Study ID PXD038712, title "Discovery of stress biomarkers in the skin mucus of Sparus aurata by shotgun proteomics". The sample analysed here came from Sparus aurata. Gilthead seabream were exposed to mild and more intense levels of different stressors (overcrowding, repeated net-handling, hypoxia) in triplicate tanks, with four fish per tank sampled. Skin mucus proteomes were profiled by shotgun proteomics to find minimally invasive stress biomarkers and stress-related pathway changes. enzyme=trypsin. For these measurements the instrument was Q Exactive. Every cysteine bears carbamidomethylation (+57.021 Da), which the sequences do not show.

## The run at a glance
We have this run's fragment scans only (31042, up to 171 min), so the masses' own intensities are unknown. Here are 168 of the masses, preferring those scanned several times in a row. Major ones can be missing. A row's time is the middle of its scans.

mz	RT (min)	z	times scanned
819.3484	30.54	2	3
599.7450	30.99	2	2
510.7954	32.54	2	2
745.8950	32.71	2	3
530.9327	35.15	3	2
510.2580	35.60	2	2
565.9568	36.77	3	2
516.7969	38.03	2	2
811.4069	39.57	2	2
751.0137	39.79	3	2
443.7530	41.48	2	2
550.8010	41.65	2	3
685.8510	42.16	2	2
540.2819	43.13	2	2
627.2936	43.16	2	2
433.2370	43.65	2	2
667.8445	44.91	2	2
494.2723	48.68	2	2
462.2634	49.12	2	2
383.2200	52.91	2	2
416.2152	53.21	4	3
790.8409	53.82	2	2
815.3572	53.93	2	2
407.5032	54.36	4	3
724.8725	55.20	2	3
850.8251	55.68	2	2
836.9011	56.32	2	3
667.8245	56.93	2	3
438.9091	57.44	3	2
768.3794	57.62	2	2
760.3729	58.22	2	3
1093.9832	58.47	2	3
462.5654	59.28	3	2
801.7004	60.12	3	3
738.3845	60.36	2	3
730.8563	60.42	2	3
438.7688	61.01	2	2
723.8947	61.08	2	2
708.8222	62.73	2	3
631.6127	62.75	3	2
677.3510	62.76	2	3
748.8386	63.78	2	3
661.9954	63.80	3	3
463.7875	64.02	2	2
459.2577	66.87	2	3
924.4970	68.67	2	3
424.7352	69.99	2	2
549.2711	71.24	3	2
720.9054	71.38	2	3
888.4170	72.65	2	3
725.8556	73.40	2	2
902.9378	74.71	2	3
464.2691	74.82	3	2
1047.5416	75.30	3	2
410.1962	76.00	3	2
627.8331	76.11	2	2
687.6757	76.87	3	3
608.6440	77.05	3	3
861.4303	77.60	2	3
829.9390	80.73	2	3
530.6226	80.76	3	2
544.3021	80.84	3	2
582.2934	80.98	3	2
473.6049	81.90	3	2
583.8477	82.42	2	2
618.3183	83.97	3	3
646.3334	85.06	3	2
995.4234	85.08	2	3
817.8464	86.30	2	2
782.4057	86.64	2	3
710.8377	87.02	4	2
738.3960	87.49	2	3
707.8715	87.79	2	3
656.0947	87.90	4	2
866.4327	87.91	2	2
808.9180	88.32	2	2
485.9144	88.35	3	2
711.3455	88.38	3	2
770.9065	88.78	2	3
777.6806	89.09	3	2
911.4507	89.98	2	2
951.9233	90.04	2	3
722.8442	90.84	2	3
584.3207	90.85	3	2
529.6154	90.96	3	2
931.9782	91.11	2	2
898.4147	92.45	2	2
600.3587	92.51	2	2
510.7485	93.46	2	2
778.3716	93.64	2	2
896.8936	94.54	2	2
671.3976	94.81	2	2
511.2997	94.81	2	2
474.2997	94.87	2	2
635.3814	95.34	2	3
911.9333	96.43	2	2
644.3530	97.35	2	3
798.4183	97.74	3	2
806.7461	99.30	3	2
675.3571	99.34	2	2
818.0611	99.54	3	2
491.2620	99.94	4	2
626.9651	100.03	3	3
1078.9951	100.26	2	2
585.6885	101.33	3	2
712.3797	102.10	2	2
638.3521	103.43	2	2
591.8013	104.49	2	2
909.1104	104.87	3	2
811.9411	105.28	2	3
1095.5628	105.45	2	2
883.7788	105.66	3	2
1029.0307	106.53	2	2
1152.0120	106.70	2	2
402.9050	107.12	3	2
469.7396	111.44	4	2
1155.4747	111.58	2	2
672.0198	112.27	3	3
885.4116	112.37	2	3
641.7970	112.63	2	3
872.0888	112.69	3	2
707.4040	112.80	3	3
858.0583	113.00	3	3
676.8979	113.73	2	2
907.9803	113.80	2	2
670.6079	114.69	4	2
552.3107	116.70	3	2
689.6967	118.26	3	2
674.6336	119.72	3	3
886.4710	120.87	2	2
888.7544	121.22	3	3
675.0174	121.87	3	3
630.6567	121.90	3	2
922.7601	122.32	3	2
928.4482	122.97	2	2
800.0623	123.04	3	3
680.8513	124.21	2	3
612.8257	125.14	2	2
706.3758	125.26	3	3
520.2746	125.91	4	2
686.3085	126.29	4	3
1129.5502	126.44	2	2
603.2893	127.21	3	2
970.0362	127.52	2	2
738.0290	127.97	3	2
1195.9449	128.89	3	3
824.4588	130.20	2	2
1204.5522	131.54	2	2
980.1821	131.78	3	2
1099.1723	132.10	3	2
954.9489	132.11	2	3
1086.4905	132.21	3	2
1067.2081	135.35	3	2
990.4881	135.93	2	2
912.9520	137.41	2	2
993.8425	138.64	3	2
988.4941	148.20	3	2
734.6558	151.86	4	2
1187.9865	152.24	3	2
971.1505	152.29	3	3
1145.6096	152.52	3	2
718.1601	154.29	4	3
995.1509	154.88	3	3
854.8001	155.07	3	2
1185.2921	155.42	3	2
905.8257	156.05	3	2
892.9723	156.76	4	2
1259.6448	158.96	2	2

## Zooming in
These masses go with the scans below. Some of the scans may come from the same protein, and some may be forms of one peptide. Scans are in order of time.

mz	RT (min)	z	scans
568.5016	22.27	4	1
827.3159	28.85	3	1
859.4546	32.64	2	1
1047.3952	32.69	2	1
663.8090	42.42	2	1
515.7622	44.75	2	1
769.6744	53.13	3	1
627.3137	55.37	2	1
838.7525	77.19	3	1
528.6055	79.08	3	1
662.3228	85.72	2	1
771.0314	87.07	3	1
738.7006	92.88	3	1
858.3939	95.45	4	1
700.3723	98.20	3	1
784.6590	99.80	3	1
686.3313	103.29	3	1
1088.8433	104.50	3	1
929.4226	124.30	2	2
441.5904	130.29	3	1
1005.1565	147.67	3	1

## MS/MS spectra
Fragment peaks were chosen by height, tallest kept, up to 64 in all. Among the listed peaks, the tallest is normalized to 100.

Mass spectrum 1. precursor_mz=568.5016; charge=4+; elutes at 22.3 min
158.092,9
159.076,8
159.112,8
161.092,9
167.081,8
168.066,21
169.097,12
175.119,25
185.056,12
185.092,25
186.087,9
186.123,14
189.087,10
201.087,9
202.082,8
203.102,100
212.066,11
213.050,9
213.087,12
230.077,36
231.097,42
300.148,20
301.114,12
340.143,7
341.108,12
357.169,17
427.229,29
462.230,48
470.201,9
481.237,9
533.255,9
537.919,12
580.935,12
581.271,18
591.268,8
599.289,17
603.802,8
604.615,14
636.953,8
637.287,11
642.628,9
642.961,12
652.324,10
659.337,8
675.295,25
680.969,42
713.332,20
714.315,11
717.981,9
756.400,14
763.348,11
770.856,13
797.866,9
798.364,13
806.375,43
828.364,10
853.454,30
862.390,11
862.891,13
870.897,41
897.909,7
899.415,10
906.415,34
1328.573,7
Matched peaks: 158.092 = y1-NH3; 159.076 = internal GT; 175.119 = y1; 186.087 = internal NA; 201.087 = internal AE; 202.082 = internal DN-CO; 203.102 = a2; 213.087 = b2-H2O; 230.077 = internal DN; 231.097 = b2; 300.148 = y5++; 301.114 = internal DNA; 357.169 = y6++; 462.230 = y4; 470.201 = y8-NH3++; 537.919 = y14+++; 580.935 = y15+++; 581.271 = y15+++ 13C; 599.289 = y5; 604.615 = y16+++; 642.628 = y17+++; 642.961 = y17+++ 13C; 680.969 = y18+++; 713.332 = y6; 714.315 = y12++; 770.856 = y13++; 797.866 = y14-NH3++; 798.364 = y14-NH3++ 13C; 806.375 = y14++; 828.364 = y7; 862.390 = y15-NH3++; 862.891 = y15-NH3++ 13C; 870.897 = y15++; 897.909 = y16-NH3++; 906.415 = y16++
Suggested sequence: TEDNAEAIREGEQDNHGTER - 0.99
From: Heterogeneous nuclear ribonucleoprotein U like 1 (HNRNPUL1, A0A671XLI7)

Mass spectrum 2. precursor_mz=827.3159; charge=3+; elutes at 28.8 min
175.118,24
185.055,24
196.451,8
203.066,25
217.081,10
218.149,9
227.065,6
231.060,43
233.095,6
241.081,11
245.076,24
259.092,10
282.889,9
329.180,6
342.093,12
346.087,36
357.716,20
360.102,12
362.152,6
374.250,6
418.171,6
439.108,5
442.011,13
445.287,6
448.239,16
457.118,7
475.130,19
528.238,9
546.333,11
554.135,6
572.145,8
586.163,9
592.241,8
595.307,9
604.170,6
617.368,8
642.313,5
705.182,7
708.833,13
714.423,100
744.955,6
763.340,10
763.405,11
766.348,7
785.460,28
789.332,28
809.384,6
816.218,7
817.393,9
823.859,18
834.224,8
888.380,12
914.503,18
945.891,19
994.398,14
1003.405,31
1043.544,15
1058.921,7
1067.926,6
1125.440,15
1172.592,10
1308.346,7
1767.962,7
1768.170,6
Matched peaks: 175.118 = y1; 203.066 = a2; 217.081 = internal DE-CO; 227.065 = internal DE-H2O; 231.060 = b2; 241.081 = internal EE-H2O; 245.076 = internal DE; 259.092 = internal EE; 342.093 = internal DDE-H2O; 346.087 = b3; 357.716 = y7++; 360.102 = internal DDE; 374.250 = y3; 445.287 = y4; 457.118 = b4-H2O; 475.130 = b4; 546.333 = y5; 572.145 = b5-H2O; 617.368 = y6; 642.313 = y12-H2O++; 705.182 = b6; 708.833 = y13++; 714.423 = y7; 766.348 = y14++; 785.460 = y8; 816.218 = b7-H2O; 823.859 = y15++; 834.224 = b7; 888.380 = y16++; 914.503 = y9; 945.891 = y17++; 994.398 = y18-H2O++; 1003.405 = y18++; 1043.544 = y10; 1058.921 = y19-H2O++; 1067.926 = y19++; 1125.440 = y20++; 1172.592 = y11; 1308.346 = b11
Suggested sequence: DDDEDDEDDDEEEEAPATAAKR - 0.99
From: Nucleolin (ncl, A0A671Z3U5)

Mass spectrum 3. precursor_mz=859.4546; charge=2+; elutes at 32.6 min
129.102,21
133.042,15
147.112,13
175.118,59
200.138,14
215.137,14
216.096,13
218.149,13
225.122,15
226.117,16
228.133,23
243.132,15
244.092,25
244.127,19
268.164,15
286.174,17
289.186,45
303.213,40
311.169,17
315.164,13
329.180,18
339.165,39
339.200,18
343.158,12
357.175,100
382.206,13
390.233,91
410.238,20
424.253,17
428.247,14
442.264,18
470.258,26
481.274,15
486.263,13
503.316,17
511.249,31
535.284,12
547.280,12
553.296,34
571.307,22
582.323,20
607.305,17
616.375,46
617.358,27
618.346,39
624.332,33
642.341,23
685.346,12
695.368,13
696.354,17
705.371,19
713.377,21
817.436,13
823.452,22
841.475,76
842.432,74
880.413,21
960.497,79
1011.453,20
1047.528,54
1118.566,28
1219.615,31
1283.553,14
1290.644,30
Matched peaks: 129.102 = y1-H2O; 147.112 = y1; 226.117 = internal ATA-H2O; 244.127 = internal ATA; 268.164 = b3-H2O; 286.174 = b3; 315.164 = internal ATAA; 339.200 = b4-H2O; 343.158 = internal ASPS; 357.175 = internal TASP; 410.238 = b5-H2O; 428.247 = b5; 481.274 = b6-H2O; 582.323 = b7-H2O; 618.346 = y6; 705.371 = y7; 960.497 = y10; 1047.528 = y11; 1118.566 = y12; 1219.615 = y13; 1290.644 = y14
Suggested sequence: LATAAATASPSASPSSTVK - 0.99
From: Zgc:100829 (zgc:100829, A0A671V0J7)

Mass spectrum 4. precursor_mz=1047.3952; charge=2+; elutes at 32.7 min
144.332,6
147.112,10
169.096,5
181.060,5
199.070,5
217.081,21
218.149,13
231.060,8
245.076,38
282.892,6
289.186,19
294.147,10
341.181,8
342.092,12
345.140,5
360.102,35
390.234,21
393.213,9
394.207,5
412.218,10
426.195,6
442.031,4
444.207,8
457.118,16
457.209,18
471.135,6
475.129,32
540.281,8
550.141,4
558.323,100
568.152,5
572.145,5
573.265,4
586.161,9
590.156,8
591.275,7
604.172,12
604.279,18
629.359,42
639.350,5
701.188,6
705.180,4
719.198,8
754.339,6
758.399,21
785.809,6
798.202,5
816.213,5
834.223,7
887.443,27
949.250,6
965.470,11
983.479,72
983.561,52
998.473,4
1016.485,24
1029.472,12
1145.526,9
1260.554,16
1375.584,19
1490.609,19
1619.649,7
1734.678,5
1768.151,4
Matched peaks: 147.112 = y1; 169.096 = internal AP; 217.081 = a2; 218.149 = y2; 231.060 = internal DD; 245.076 = b2; 289.186 = y3; 341.181 = internal APAT; 342.092 = b3-H2O; 360.102 = b3; 390.234 = y4; 412.218 = internal PATAA; 457.118 = b4-H2O; 475.129 = b4; 558.323 = y6; 573.265 = y11++; 586.161 = b5-H2O; 604.172 = b5; 629.359 = y7; 701.188 = b6-H2O; 719.198 = b6; 758.399 = y8; 816.213 = b7-H2O; 834.223 = b7; 887.443 = y9; 949.250 = b8; 998.473 = y10-H2O; 1016.485 = y10; 1145.526 = y11; 1260.554 = y12; 1375.584 = y13; 1490.609 = y14; 1619.649 = y15; 1734.678 = y16
Suggested sequence: DEDDEDDDEEEEAPATAAK - 0.99
From: Nucleolin (ncl, A0A671Z3U5)

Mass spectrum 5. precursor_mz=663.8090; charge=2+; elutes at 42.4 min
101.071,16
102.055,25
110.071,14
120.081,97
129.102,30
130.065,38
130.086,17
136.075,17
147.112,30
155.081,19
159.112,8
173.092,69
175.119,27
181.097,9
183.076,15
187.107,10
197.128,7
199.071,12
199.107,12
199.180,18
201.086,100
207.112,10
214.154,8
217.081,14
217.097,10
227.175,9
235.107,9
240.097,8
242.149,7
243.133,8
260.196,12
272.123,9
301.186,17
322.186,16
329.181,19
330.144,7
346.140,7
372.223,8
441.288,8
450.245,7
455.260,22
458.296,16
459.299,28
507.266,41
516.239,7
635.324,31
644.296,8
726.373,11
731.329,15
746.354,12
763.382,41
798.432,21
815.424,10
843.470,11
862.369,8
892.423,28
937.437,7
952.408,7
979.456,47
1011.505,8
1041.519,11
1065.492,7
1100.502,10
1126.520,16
Matched peaks: 101.071 = imm. Q; 102.055 = a1; 120.081 = imm. F; 173.092 = a2; 175.119 = y1; 183.076 = b2-H2O; 199.071 = internal SE-H2O; 201.086 = b2; 207.112 = internal FS-CO; 217.081 = internal SE; 217.097 = internal FS-H2O; 235.107 = internal FS; 322.186 = y2; 330.144 = b3-H2O; 450.245 = y3; 507.266 = y4; 635.324 = y5; 746.354 = y6-NH3; 763.382 = y6; 892.423 = y7; 979.456 = y8; 1126.520 = y9
Suggested sequence: EAFSEQQGQFR - 0.99
From: Golgin B1 (golgb1, A0A671VXN4)

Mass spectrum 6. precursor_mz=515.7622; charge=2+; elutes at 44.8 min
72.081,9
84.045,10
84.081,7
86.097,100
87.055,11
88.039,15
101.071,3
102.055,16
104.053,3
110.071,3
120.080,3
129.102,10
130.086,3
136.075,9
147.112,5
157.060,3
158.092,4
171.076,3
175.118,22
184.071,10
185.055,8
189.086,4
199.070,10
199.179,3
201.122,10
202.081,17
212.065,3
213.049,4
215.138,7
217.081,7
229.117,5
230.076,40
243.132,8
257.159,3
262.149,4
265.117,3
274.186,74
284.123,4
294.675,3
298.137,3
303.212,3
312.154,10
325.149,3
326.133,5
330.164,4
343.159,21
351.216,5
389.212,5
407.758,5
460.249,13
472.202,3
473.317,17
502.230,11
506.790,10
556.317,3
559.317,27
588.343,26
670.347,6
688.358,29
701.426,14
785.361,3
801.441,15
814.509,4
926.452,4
Matched peaks: 72.081 = imm. V; 84.045 = imm. E-H2O; 86.097 = imm. L/I; 87.055 = a1; 88.039 = imm. D; 102.055 = imm. E; 158.092 = y1-NH3; 175.118 = y1; 201.122 = internal DL-CO; 202.081 = a2; 212.065 = b2-H2O; 213.049 = b2-NH3; 215.138 = internal LE-CO; 229.117 = internal DL; 230.076 = b2; 243.132 = internal LE; 257.159 = y2-NH3; 274.186 = y2; 325.149 = b3-H2O; 326.133 = b3-NH3; 343.159 = b3; 389.212 = y3; 460.249 = y4; 472.202 = b4; 559.317 = y5; 670.347 = y6-H2O; 688.358 = y6; 801.441 = y7
Suggested sequence: NDLEVADVR - 0.99
From: Nucleolin (ncl, A0A671Z3U5)
Looks chimeric with: ESILDGLKR, charge 2, m/z 515.80; its peaks: 217.081 = b2; 303.212 = y2; 330.164 = b3; 473.317 = y4; 588.343 = y5; 701.426 = y6; 814.509 = y7

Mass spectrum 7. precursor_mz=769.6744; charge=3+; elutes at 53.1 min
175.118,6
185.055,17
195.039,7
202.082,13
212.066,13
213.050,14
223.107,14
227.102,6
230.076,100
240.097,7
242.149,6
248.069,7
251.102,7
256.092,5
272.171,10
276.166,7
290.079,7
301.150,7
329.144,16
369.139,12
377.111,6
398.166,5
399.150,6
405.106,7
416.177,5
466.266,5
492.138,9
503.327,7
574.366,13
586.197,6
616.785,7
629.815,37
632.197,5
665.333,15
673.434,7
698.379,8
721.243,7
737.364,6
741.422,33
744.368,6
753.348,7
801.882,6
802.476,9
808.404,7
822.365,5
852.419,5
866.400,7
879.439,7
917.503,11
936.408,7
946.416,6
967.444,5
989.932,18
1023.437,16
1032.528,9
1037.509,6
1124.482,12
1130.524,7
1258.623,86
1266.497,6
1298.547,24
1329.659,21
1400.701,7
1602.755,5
Matched peaks: 202.082 = a2; 212.066 = b2-H2O; 213.050 = b2-NH3; 227.102 = internal PE; 230.076 = b2; 248.069 = internal SC; 290.079 = internal CE; 301.150 = a3; 329.144 = b3; 377.111 = internal SCE; 398.166 = b4-H2O; 399.150 = b4-NH3; 405.106 = internal CED; 416.177 = b4; 492.138 = internal SCED; 503.327 = y4; 574.366 = y5; 586.197 = internal PEDDE; 629.815 = y11++; 665.333 = y12++; 673.434 = y6; 744.368 = y14++; 801.882 = y15++; 802.476 = y7; 866.400 = y16++; 917.503 = y8; 946.416 = y17++; 989.932 = y18++; 1032.528 = y9; 1258.623 = y11; 1329.659 = y12; 1400.701 = y13; 1602.755 = y15
Suggested sequence: DNVSCEDSAAPEDDEVASLRK - 0.99
From: Golgin B1 (golgb1, A0A671VXN4)
Looks chimeric with: LQSDEDVSQFDTR, charge 2, m/z 770.35; its peaks: 175.118 = y1; 242.149 = b2; 276.166 = y2; 753.348 = y6; 852.419 = y7; 967.444 = y8; 1298.547 = y11

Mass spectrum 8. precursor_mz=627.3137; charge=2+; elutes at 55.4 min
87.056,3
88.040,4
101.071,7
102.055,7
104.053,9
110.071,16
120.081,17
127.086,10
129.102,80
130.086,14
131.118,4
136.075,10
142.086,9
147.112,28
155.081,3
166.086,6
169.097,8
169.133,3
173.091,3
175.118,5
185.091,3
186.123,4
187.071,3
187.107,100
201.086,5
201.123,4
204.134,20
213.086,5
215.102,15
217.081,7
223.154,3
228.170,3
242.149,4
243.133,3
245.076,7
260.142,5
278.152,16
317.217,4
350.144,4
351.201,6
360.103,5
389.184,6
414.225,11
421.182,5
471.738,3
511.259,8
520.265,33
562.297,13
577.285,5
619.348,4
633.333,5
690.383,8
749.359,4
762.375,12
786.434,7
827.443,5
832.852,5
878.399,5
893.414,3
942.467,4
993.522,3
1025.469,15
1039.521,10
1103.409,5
Matched peaks: 88.040 = a1; 102.055 = imm. E; 104.053 = imm. M; 110.071 = imm. H; 129.102 = y1-H2O; 130.086 = y1-NH3; 147.112 = y1; 185.091 = internal PD-CO; 187.107 = a2; 213.086 = internal PD; 215.102 = b2; 243.133 = internal LE; 260.142 = y2-H2O; 278.152 = y2; 350.144 = internal PDH; 389.184 = y3-H2O; 414.225 = y7++; 421.182 = internal PDHA; 471.738 = y8++; 511.259 = y9-H2O++; 520.265 = y9++; 619.348 = y5; 633.333 = internal PDHAVL; 690.383 = y6; 827.443 = y7; 942.467 = y8; 1039.521 = y9
Suggested sequence: DVPDHAVLEMK - 0.99
From: Heterogeneous nuclear ribonucleoprotein U like 1 (HNRNPUL1, A0A671XLI7)

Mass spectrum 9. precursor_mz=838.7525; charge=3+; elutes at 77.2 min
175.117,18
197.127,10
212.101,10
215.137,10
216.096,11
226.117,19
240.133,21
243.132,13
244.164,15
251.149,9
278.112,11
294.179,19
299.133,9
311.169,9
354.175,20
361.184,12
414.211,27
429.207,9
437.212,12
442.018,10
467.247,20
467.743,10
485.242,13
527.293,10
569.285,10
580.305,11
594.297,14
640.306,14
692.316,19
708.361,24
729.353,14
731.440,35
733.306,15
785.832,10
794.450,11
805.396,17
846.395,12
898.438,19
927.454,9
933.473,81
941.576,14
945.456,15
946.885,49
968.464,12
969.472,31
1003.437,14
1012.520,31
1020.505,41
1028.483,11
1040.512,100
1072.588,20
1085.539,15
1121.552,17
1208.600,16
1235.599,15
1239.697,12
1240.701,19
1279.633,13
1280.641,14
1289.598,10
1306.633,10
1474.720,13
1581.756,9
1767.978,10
Matched peaks: 197.127 = y3++; 216.096 = internal NT; 226.117 = internal PQ; 240.133 = internal AAP; 294.179 = y2; 311.169 = y5++; 354.175 = internal PAAN; 361.184 = internal NVF; 485.242 = b9++; 569.285 = b11++; 708.361 = y6; 729.353 = y14-NH3++; 898.438 = b8; 933.473 = y8; 969.472 = b9; 1012.520 = a10; 1020.505 = y9; 1040.512 = b10; 1121.552 = y10; 1208.600 = b12; 1235.599 = y11; 1279.633 = b13; 1280.641 = b13 13C; 1289.598 = y12-NH3; 1306.633 = y12; 1474.720 = y14; 1581.756 = b16
Suggested sequence: MDGERPVIAAPAANTSPQSNNVFK - 0.99
From: Proteoglycan 4b (A0A671WNE2)

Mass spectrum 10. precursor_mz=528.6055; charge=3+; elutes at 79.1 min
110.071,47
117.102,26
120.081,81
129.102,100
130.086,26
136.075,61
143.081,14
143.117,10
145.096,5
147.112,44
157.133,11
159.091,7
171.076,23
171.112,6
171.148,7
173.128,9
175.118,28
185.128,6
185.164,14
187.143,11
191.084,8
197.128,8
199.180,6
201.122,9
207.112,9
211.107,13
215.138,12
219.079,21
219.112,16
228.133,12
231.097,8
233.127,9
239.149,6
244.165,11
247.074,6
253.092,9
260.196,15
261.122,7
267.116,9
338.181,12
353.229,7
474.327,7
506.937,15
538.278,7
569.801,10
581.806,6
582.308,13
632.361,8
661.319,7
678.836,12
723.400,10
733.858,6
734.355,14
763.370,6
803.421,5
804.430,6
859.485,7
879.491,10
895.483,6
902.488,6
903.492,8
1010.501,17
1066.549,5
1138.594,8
Matched peaks: 129.102 = y1-H2O; 130.086 = y1-NH3; 136.075 = imm. Y; 147.112 = y1; 187.143 = y3++; 211.107 = b2-NH3; 228.133 = b2; 260.196 = y2; 474.327 = y4; 569.801 = y9++; 678.836 = y11++; 733.858 = y12-H2O++; 734.355 = y12-NH3++; 1010.501 = y8; 1138.594 = y9
Suggested sequence: VQSMKDEYETLLK - 0.99
From: Golgin B1 (golgb1, A0A671VXN4)

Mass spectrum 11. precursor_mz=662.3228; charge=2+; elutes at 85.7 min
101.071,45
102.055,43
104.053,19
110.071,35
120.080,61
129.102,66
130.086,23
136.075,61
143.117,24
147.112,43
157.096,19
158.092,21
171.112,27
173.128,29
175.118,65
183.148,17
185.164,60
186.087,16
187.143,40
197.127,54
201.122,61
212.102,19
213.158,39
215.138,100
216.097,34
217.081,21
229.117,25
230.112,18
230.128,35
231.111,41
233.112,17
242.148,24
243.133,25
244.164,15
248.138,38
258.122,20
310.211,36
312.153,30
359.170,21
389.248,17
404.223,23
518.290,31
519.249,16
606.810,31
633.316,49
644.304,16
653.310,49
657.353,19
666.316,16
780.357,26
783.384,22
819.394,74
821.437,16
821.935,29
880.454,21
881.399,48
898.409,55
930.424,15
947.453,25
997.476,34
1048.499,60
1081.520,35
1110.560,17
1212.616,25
Matched peaks: 101.071 = a1; 102.055 = imm. E; 120.080 = imm. F; 158.092 = y1-NH3; 175.118 = y1; 248.138 = a2; 258.122 = b2-H2O; 359.170 = b3-H2O; 389.248 = y3; 518.290 = y4; 633.316 = y5; 653.310 = precursor-H2O++; 819.394 = y6; 930.424 = y7-NH3; 947.453 = y7; 1048.499 = y8
Suggested sequence: QFTQWDETLR - 0.99
From: Dynactin 3 (p22) (DCTN3, A0A671VMD5)
Looks chimeric with: LTLVDTGSDIYK, charge 2, m/z 662.85; its peaks: 147.112 = y1; 215.138 = b2; 783.384 = y7; 898.409 = y8; 997.476 = y9; 1110.560 = y10

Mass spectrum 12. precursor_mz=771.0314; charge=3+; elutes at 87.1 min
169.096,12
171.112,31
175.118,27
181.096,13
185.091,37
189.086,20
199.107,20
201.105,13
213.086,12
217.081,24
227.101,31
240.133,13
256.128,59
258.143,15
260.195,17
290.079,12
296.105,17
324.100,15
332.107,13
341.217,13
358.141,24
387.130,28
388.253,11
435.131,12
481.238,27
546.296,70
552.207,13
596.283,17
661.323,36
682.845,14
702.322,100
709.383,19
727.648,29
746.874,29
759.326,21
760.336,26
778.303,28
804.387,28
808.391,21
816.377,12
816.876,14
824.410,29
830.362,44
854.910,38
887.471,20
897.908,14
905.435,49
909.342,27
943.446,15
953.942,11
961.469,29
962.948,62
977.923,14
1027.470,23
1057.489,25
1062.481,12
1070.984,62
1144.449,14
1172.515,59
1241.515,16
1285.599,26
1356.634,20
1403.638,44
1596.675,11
Matched peaks: 171.112 = b2; 175.118 = y1; 240.133 = b3-H2O; 258.143 = b3; 332.107 = internal SED; 546.296 = y6; 661.323 = y7; 682.845 = y13++; 746.874 = y14++; 804.387 = y15++; 808.391 = y8; 816.876 = b15-H2O++; 854.910 = y16++; 905.435 = y17++; 953.942 = y18-H2O++; 962.948 = y18++; 1027.470 = y19++; 1062.481 = y20-NH3++; 1070.984 = y20++
Suggested sequence: GLSEDTTDQTLRDAFDGATAAR - 0.99
From: Nucleolin (ncl, A0A671Z3U5)
Looks chimeric with: MPECYLDPDTEHDASYGALK, charge 3, m/z 771.33; its peaks: 260.195 = y2; 358.141 = b3; 388.253 = y4; 709.383 = y7; 824.410 = y8; 909.342 = b7; 961.469 = y9; 1403.638 = y13

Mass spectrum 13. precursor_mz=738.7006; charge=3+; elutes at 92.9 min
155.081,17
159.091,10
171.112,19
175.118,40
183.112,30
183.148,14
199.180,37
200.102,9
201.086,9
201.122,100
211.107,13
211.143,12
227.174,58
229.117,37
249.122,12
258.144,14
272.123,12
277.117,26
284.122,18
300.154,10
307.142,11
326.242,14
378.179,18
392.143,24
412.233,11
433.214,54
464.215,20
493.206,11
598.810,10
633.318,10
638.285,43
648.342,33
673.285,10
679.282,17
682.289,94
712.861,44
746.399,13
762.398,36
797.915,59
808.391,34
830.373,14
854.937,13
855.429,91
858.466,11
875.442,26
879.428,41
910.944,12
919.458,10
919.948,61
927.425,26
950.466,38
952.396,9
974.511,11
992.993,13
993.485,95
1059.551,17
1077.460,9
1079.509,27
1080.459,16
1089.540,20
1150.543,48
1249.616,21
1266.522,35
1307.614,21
Matched peaks: 155.081 = internal PG; 171.112 = internal AV; 175.118 = y1; 183.148 = internal LP-CO; 201.122 = a2; 211.107 = b2-H2O; 211.143 = internal LP; 229.117 = b2; 249.122 = internal FE-CO; 277.117 = internal FE; 300.154 = internal AVE; 392.143 = internal FED; 433.214 = y4; 464.215 = y9++; 598.810 = y11++; 648.342 = y12++; 673.285 = b6-H2O; 712.861 = y13++; 762.398 = y14++; 797.915 = y15++; 830.373 = y8; 855.429 = y16++; 910.944 = b17-H2O++; 919.948 = b17++; 927.425 = y9; 993.485 = y18++
Suggested sequence: EVFEDAVEVRLPPGQN(+0.98)GSNR - 0.95
From: Nucleolin (ncl, A0A671Z3U5)

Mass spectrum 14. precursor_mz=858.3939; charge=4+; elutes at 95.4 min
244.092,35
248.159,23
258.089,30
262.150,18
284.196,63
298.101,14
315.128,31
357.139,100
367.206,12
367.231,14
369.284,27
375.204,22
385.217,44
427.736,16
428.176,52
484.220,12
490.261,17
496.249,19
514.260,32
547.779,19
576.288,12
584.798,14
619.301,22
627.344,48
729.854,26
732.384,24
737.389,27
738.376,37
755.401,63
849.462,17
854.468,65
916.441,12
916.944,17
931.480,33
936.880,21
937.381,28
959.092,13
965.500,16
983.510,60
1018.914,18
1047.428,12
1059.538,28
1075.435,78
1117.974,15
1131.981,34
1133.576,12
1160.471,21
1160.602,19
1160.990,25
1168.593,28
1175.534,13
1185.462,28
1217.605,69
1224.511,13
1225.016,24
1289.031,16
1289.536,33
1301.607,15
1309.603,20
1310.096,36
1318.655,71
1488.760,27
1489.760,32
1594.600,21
Matched peaks: 244.092 = internal NE; 248.159 = y2; 258.089 = internal PC; 315.128 = internal NEA; 357.139 = b3; 367.206 = y3-H2O; 385.217 = y3; 427.736 = y7++; 428.176 = b4; 496.249 = y4-H2O; 514.260 = y4; 547.779 = y9-NH3++; 576.288 = y10-NH3++; 584.798 = y10++; 627.344 = y5; 737.389 = y6-H2O; 738.376 = y6-NH3; 755.401 = y6; 854.468 = y7; 936.880 = b16++; 937.381 = b16++ 13C; 959.092 = y25+++; 965.500 = y8-H2O; 983.510 = y8; 1075.435 = b19++; 1131.981 = b20++; 1168.593 = y10; 1185.462 = b10; 1224.511 = b22++; 1225.016 = b22++ 13C; 1289.031 = b23++; 1289.536 = b23++ 13C; 1309.603 = y23++; 1310.096 = y23++ 13C
Suggested sequence: (+42.01)-ANEAKPCPCDIGDRMDYGGLGQEVQIEHTK - 0.99
From: Carboxymethylenebutenolidase homolog (CMBL, A0A671XEN8)
Looks chimeric with: LIGLTGTQAQIEEVSR, charge 2, m/z 857.97; its peaks: 262.150 = y2; 284.196 = b3; 490.261 = y4; 619.301 = y5; 732.384 = y6; 931.480 = y8; 1059.538 = y9; 1217.605 = y11; 1318.655 = y12; 1488.760 = y14

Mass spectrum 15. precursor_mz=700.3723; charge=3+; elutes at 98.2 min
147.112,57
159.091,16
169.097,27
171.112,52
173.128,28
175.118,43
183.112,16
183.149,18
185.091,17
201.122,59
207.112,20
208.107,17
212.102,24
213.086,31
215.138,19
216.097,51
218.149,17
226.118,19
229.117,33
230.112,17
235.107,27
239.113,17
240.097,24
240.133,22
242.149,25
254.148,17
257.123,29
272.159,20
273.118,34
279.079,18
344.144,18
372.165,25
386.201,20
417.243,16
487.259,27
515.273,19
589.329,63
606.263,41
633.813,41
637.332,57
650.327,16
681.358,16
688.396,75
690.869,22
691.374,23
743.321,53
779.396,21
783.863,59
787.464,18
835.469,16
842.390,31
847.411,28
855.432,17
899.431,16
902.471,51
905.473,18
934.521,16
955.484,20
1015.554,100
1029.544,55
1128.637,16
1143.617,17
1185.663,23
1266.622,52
Matched peaks: 171.112 = b2; 175.118 = y1; 372.165 = y6++; 606.263 = y5; 633.813 = y11++; 743.321 = y6; 779.396 = y13++; 842.390 = y7; 899.431 = y15-NH3++; 1266.622 = y11
Suggested sequence: GLLQEYKPDVIVHCAAER as its M+1 isotope - 0.90
From: Methionine adenosyltransferase 2 subunit beta (MAT2B, A0A671TSU7)

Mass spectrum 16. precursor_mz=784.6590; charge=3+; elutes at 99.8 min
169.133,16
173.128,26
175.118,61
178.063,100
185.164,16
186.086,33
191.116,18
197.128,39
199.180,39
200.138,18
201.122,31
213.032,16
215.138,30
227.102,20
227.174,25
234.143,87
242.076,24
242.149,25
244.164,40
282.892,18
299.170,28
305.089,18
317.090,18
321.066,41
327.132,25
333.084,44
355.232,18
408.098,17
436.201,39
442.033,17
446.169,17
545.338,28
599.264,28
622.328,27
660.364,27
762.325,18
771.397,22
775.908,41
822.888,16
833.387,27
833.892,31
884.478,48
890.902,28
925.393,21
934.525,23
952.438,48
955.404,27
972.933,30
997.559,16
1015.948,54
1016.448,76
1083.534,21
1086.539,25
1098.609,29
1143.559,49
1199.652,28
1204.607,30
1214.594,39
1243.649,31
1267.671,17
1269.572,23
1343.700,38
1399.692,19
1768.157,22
Matched peaks: -
Suggested sequence: no confident match

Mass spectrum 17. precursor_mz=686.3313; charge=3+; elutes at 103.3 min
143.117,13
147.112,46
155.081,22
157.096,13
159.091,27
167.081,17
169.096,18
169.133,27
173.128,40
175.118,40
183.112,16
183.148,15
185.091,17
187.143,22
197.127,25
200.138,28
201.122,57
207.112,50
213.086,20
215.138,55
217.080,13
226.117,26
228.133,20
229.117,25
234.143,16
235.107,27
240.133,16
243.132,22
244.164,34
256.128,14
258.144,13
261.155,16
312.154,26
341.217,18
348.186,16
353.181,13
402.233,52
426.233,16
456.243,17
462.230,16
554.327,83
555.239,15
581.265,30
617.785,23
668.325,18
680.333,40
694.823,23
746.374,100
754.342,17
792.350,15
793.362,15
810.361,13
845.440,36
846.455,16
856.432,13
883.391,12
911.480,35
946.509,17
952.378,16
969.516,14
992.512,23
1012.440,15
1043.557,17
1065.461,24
Matched peaks: 147.112 = y1; 183.112 = b2-NH3; 200.138 = b2; 261.155 = y2; 348.186 = y3; 462.230 = y4; 746.374 = y7; 792.350 = b8; 845.440 = y8; 952.378 = b9; 992.512 = y9; 1065.461 = b10
Suggested sequence: AKSEGDGFCLFVGNLNSNK - 0.99
From: Nucleolin (ncl, A0A671Z3U5)

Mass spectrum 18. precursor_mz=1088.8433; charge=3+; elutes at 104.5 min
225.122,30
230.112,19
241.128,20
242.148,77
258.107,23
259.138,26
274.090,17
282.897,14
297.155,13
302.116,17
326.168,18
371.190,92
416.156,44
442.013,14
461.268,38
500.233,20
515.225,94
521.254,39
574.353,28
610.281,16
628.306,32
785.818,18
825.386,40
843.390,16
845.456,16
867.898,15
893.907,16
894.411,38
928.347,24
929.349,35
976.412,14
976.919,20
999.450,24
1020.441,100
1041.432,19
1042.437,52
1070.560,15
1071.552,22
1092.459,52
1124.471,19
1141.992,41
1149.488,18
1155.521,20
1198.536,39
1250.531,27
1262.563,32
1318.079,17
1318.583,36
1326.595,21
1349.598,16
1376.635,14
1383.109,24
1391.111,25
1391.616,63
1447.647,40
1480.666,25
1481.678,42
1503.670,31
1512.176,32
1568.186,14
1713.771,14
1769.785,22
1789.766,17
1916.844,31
Matched peaks: 225.122 = b2-NH3; 242.148 = b2; 371.190 = b3; 500.233 = internal QELE; 521.254 = y5; 976.412 = y18++; 976.919 = y18++ 13C; 1020.441 = y10; 1092.459 = y20++; 1141.992 = y21++; 1149.488 = y11; 1198.536 = y22++; 1250.531 = y12; 1262.563 = y23++; 1318.079 = y24-NH3++; 1318.583 = y24-NH3++ 13C; 1326.595 = y24++; 1349.598 = y13; 1391.111 = y25++; 1391.616 = y25++ 13C; 1447.647 = y26++; 1503.670 = y27-NH3++; 1512.176 = y27++
Suggested sequence: IQELEQQIVTMSERDDVTEPSAEDSSEAK - 0.99
From: Golgin B1 (golgb1, A0A671VXN4)

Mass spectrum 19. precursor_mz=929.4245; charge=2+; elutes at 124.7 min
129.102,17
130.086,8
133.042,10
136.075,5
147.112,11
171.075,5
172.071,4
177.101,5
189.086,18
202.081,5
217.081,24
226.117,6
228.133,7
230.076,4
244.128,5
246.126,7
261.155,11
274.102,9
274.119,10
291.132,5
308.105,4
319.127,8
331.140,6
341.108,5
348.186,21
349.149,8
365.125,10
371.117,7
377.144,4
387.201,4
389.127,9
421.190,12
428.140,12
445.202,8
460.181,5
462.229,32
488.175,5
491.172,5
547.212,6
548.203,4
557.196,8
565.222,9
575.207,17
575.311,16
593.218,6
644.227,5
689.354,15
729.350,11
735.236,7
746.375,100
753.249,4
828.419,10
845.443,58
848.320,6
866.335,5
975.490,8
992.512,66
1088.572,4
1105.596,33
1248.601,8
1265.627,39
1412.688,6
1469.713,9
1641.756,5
Against scan 17, the neutral mass is about 199.14 Da lighter. Shared peaks include scan 17's y1, y2, y3, y4, y7, y8 and y9. Shifted by that mass: scan 17's b8 to 593.218 (b6 here), b9 to 753.249 (b7 here), b10 to 866.335 (b8 here).
Matched peaks: 129.102 = y1-H2O; 130.086 = y1-NH3; 133.042 = imm. C(cam); 147.112 = y1; 172.071 = internal GN; 189.086 = a2; 202.081 = internal NS; 217.081 = b2; 228.133 = internal NL; 230.076 = internal GDG; 244.128 = y2-NH3; 246.126 = internal CL-CO; 261.155 = y2; 274.102 = b3; 274.119 = internal CL; 308.105 = internal FC; 348.186 = y3; 365.125 = internal GFC; 371.117 = b4-H2O; 377.144 = internal GDGF; 389.127 = b4; 421.190 = internal FCL; 428.140 = b5-H2O; 445.202 = y4-NH3; 462.229 = y4; 565.222 = a6; 575.207 = b6-H2O; 575.311 = y5; 593.218 = b6; 689.354 = y6; 729.350 = y7-NH3; 735.236 = b7-H2O; 746.375 = y7; 753.249 = b7; 828.419 = y8-NH3; 845.443 = y8; 848.320 = b8-H2O; 866.335 = b8; 975.490 = y9-NH3; 992.512 = y9; 1088.572 = y10-NH3; 1105.596 = y10; 1248.601 = y11-NH3; 1265.627 = y11; 1412.688 = y12; 1469.713 = y13; 1641.756 = y15
Suggested sequence: SEGDGFCLFVGNLNSNK - 0.99
From: Nucleolin (ncl, A0A671Z3U5)

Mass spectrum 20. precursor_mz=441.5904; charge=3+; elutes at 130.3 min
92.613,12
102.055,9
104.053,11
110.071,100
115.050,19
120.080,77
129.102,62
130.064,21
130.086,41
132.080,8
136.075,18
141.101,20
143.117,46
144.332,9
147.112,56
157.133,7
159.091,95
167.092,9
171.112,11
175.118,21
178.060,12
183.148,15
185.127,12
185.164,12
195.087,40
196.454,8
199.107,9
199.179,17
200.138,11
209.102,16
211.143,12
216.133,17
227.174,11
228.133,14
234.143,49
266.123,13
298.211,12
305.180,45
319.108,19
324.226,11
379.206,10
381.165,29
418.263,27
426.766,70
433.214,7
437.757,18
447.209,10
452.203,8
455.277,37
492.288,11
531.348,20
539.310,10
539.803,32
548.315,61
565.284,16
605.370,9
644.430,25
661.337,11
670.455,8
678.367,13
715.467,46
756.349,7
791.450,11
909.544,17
Matched peaks: 110.071 = imm. H; 115.050 = b2; 129.102 = y1-H2O; 130.086 = y1-NH3; 143.117 = internal GL-CO; 147.112 = y1; 157.133 = internal AL-CO; 159.091 = imm. W; 167.092 = internal GH-CO; 171.112 = internal GL; 185.127 = internal AL; 195.087 = internal GH; 199.179 = internal LL-CO; 200.138 = a3; 209.102 = internal HA; 216.133 = y2-H2O; 227.174 = internal LL; 228.133 = b3; 234.143 = y2; 266.123 = internal GHA; 298.211 = internal ALL; 305.180 = y3; 379.206 = internal GHAL; 381.165 = internal WGH; 418.263 = y4; 426.766 = y8++; 452.203 = internal WGHA; 455.277 = y9++; 531.348 = y5; 539.310 = y10-H2O++; 539.803 = y10-NH3++; 548.315 = y10++; 644.430 = y6; 715.467 = y7; 909.544 = y9
Suggested sequence: GGLWGHALLLASK - 0.99
From: Protein transport protein sec16 (SEC16A, A0A671XI42)

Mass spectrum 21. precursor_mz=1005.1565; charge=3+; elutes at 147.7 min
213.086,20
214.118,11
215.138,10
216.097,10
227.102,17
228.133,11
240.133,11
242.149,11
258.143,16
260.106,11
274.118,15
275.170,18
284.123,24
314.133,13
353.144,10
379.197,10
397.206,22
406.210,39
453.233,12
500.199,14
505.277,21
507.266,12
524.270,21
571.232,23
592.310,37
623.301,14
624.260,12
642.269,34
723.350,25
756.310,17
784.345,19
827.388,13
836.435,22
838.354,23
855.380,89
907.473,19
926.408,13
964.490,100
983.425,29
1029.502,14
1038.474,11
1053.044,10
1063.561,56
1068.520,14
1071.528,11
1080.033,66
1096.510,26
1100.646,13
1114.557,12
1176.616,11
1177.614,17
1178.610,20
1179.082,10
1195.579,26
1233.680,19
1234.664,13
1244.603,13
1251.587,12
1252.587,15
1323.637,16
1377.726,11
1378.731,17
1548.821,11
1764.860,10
Matched peaks: 213.086 = internal PD; 214.118 = b2; 227.102 = internal PE; 228.133 = internal VGA; 240.133 = internal AAP; 242.149 = internal GAL; 258.143 = y2-NH3; 260.106 = internal MQ; 275.170 = y2; 284.123 = internal PDA; 314.133 = internal PES; 397.206 = internal PPTT; 406.210 = y3; 500.199 = internal PDASE; 505.277 = y4; 571.232 = internal PDASEA; 592.310 = y5; 623.301 = internal PPTTPE; 723.350 = y6; 784.345 = b8; 827.388 = a9; 836.435 = y7; 838.354 = b9-NH3; 855.380 = b9; 907.473 = y8; 964.490 = y9; 1063.561 = y10; 1071.528 = y21-NH3++; 1080.033 = y21++; 1251.587 = b13; 1252.587 = b13 13C
Suggested sequence: NVPDASEAAPPTTPESSEGIVGALMSVMQK - 0.90
From: WASP actin nucleation promoting factor (WAS, A0A671WDW1)

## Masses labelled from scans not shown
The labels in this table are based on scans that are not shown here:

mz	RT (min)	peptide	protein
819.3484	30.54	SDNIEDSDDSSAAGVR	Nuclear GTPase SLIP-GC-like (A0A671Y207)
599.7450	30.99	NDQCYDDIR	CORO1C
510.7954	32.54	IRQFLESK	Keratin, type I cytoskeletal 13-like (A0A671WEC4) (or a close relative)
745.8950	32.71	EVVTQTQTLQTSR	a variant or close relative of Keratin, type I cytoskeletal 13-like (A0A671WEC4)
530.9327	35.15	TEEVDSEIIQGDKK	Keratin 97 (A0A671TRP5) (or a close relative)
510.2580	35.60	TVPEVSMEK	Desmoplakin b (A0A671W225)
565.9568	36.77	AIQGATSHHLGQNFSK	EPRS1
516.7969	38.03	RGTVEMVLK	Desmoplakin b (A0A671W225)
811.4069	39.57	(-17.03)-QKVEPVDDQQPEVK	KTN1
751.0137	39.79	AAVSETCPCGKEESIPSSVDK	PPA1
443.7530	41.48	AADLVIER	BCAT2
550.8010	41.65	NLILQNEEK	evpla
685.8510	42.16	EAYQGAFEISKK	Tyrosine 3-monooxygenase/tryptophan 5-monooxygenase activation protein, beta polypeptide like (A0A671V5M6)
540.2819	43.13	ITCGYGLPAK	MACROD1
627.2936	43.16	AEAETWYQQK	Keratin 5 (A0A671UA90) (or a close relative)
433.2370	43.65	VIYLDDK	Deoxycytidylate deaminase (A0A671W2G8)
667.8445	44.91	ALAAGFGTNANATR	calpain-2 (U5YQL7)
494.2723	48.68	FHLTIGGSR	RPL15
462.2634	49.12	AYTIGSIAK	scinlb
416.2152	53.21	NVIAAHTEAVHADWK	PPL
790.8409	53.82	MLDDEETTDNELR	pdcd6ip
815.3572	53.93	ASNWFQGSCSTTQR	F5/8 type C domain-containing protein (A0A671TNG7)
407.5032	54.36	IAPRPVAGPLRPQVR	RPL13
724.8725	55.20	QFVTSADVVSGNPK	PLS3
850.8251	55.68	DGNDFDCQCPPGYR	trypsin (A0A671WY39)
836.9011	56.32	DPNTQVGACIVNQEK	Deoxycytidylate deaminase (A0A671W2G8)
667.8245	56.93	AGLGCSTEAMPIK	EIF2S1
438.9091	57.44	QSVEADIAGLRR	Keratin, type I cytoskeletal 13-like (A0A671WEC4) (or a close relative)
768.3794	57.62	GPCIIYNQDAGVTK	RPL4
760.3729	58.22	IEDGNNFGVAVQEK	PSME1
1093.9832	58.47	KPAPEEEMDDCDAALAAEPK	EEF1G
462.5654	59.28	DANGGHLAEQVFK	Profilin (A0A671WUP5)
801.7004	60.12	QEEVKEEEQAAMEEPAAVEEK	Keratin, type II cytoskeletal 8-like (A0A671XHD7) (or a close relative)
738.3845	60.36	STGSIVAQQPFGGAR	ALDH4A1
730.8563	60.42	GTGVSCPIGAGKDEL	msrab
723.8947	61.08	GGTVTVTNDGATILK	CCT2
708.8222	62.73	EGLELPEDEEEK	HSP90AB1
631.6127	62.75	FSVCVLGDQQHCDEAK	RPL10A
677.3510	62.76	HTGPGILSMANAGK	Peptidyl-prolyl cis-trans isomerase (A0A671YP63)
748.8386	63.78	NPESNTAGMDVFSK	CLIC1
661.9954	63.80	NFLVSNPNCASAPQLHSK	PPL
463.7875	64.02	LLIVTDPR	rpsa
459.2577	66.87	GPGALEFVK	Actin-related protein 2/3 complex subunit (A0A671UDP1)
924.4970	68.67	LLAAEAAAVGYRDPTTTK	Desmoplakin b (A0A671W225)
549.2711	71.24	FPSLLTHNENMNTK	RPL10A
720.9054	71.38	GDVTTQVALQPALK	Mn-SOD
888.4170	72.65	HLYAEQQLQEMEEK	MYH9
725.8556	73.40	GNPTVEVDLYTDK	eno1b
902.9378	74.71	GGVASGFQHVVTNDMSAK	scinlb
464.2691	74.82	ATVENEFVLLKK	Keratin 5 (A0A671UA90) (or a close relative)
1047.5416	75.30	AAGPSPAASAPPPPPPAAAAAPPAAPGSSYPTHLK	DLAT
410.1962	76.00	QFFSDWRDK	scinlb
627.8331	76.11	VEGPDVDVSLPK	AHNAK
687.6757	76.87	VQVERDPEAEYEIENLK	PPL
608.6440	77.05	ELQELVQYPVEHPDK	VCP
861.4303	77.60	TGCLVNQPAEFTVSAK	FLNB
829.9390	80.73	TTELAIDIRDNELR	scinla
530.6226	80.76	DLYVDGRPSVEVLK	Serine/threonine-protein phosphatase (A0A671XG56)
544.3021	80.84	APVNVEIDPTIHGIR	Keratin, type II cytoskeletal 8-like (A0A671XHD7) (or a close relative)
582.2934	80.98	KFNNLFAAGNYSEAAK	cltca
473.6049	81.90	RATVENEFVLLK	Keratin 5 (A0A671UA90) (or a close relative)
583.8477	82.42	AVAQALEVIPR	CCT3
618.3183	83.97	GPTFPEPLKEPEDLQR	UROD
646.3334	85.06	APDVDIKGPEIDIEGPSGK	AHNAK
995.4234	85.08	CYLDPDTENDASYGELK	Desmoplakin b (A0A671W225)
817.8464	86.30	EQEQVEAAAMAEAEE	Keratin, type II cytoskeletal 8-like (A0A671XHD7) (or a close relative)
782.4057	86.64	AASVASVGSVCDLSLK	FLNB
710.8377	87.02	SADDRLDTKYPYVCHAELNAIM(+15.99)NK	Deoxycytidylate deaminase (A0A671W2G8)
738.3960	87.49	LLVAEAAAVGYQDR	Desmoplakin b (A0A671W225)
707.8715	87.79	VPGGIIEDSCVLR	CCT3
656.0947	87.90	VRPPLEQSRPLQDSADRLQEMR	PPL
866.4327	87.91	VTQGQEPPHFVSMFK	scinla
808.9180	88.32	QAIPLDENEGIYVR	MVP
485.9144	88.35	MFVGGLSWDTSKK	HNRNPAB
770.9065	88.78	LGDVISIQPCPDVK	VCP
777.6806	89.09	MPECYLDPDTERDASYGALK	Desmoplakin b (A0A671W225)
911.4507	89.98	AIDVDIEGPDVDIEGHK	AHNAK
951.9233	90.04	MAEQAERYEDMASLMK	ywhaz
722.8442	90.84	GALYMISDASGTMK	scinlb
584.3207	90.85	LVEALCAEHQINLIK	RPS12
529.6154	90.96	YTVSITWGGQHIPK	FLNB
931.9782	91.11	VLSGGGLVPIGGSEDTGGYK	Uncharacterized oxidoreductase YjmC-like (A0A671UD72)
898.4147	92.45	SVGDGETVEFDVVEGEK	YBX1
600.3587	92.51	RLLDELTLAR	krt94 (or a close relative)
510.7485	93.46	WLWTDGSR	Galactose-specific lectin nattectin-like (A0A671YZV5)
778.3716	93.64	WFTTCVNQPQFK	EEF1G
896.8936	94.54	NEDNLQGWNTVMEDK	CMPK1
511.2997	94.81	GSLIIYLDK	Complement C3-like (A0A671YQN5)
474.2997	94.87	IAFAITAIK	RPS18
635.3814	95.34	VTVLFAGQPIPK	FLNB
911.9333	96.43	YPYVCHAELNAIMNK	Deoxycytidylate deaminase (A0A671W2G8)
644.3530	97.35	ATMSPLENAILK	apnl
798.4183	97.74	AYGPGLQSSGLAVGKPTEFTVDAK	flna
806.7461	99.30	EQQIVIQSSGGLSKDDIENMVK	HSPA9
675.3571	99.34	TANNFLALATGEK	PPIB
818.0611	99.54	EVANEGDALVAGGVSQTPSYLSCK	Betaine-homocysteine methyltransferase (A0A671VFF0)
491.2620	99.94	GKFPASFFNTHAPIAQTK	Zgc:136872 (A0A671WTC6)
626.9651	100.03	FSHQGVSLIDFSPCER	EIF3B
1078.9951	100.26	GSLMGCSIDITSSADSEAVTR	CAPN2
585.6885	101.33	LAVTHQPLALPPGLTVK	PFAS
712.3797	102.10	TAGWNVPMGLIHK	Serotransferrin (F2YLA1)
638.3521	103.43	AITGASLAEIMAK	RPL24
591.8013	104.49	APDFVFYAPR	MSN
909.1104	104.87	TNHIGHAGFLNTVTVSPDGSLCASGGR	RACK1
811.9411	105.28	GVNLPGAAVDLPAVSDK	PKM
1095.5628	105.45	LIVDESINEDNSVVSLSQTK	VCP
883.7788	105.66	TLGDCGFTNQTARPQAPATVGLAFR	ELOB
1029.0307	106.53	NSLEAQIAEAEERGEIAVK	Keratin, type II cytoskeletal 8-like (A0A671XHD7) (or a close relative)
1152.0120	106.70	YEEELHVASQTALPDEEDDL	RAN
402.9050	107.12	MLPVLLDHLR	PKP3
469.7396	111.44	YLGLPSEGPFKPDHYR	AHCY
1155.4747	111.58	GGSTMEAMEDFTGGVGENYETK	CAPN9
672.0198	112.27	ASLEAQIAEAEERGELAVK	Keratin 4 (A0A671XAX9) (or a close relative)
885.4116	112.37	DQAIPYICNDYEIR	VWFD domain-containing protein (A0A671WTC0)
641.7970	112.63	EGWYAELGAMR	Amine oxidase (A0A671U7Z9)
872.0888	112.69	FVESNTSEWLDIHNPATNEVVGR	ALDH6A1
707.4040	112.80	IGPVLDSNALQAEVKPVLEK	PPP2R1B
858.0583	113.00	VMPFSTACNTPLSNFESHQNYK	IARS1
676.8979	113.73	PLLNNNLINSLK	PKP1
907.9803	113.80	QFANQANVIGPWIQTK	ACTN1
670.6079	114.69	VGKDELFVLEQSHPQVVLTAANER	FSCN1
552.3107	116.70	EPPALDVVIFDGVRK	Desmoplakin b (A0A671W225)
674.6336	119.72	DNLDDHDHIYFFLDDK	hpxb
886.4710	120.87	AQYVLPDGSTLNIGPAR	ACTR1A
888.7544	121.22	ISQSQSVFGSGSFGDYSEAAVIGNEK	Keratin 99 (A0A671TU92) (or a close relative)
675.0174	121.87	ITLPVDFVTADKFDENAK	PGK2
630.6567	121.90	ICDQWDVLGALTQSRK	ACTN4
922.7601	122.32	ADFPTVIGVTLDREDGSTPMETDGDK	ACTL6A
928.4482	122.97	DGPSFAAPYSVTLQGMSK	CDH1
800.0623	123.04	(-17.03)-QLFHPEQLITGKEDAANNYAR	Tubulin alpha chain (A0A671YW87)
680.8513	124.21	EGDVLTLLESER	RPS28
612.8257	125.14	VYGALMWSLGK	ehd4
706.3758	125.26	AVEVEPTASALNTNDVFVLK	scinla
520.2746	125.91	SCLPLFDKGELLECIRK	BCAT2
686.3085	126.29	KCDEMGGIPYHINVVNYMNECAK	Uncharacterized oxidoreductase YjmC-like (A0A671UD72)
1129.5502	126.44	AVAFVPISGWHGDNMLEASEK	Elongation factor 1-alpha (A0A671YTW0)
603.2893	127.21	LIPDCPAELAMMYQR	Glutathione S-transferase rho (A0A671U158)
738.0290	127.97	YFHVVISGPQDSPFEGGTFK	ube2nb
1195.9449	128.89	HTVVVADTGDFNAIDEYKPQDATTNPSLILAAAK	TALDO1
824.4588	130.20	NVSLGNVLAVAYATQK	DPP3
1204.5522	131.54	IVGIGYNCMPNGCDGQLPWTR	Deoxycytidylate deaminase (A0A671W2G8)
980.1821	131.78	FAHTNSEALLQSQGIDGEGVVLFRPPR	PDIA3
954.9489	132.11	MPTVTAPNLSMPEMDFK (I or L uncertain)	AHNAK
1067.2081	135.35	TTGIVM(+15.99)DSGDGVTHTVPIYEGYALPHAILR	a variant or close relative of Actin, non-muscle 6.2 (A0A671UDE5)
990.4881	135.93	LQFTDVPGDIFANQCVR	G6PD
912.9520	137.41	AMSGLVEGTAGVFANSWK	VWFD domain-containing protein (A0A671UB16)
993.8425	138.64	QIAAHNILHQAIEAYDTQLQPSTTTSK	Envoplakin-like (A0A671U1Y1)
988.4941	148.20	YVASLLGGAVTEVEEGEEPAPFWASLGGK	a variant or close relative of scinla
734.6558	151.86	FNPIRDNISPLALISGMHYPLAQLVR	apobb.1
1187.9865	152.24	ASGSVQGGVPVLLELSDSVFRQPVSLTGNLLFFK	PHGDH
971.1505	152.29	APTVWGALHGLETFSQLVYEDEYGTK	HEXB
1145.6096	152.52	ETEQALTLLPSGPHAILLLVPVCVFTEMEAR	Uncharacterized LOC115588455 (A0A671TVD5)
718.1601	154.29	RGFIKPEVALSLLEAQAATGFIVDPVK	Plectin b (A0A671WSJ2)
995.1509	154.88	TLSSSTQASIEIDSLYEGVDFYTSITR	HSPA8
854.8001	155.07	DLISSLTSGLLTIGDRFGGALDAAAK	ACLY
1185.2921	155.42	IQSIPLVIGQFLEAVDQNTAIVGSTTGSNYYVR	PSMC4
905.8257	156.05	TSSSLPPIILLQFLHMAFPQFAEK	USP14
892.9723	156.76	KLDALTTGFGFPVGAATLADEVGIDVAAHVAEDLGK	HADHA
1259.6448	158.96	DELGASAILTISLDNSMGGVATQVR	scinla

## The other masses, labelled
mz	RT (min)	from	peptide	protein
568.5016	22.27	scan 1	TEDNAEAIREGEQDNHGTER	HNRNPUL1
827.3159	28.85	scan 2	DDDEDDEDDDEEEEAPATAAKR	ncl
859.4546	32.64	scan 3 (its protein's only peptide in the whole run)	LATAAATASPSASPSSTVK	Zgc:100829 (A0A671V0J7) (rests on one peptide)
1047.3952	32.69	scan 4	DEDDEDDDEEEEAPATAAK	ncl
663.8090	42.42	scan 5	EAFSEQQGQFR	golgb1
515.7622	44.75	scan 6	NDLEVADVR	ncl
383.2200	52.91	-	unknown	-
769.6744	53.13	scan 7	DNVSCEDSAAPEDDEVASLRK	golgb1
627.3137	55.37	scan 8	DVPDHAVLEMK	HNRNPUL1
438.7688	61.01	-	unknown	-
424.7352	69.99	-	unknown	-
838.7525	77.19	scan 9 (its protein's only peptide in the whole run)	MDGERPVIAAPAANTSPQSNNVFK	Proteoglycan 4b (A0A671WNE2) (rests on one peptide)
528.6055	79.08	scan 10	VQSMKDEYETLLK	golgb1
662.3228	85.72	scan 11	QFTQWDETLR	DCTN3
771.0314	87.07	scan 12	GLSEDTTDQTLRDAFDGATAAR	ncl
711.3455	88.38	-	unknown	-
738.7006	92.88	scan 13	EVFEDAVEVRLPPGQN(+0.98)GSNR	ncl
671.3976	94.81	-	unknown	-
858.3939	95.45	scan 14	(+42.01)-ANEAKPCPCDIGDRMDYGGLGQEVQIEHTK	CMBL
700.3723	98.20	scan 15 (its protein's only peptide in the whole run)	GLLQEYKPDVIVHCAAER as its M+1 isotope	MAT2B (rests on one peptide)
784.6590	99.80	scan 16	unknown	-
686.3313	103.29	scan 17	AKSEGDGFCLFVGNLNSNK	ncl
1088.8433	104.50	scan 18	IQELEQQIVTMSERDDVTEPSAEDSSEAK	golgb1
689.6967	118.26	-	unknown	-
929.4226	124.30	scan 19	SEGDGFCLFVGNLNSNK	ncl
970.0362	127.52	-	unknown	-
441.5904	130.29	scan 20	GGLWGHALLLASK	SEC16A
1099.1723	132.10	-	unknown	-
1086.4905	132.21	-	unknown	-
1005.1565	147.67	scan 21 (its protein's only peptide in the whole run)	NVPDASEAAPPTTPESSEGIVGALMSVMQK	WAS (rests on one peptide)

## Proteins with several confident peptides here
- Scans 1 and 8: 2 peptides of Heterogeneous nuclear ribonucleoprotein U like 1 (HNRNPUL1, A0A671XLI7). These scans cover residues 194-213 and 620-630 of its 887 residues.
- Scans 2, 4, 6, 12, 13, 17 and 19: 7 peptides of Nucleolin (ncl, A0A671Z3U5). These scans cover residues 226-247, 261-279, 295-303, 376-395 and 541-562 of its 694 residues.
- Scans 5, 7, 10 and 18: 4 peptides of Golgin B1 (golgb1, A0A671VXN4). These scans cover residues 538-566, 891-901, 1006-1026 and 1586-1598 of its 2993 residues.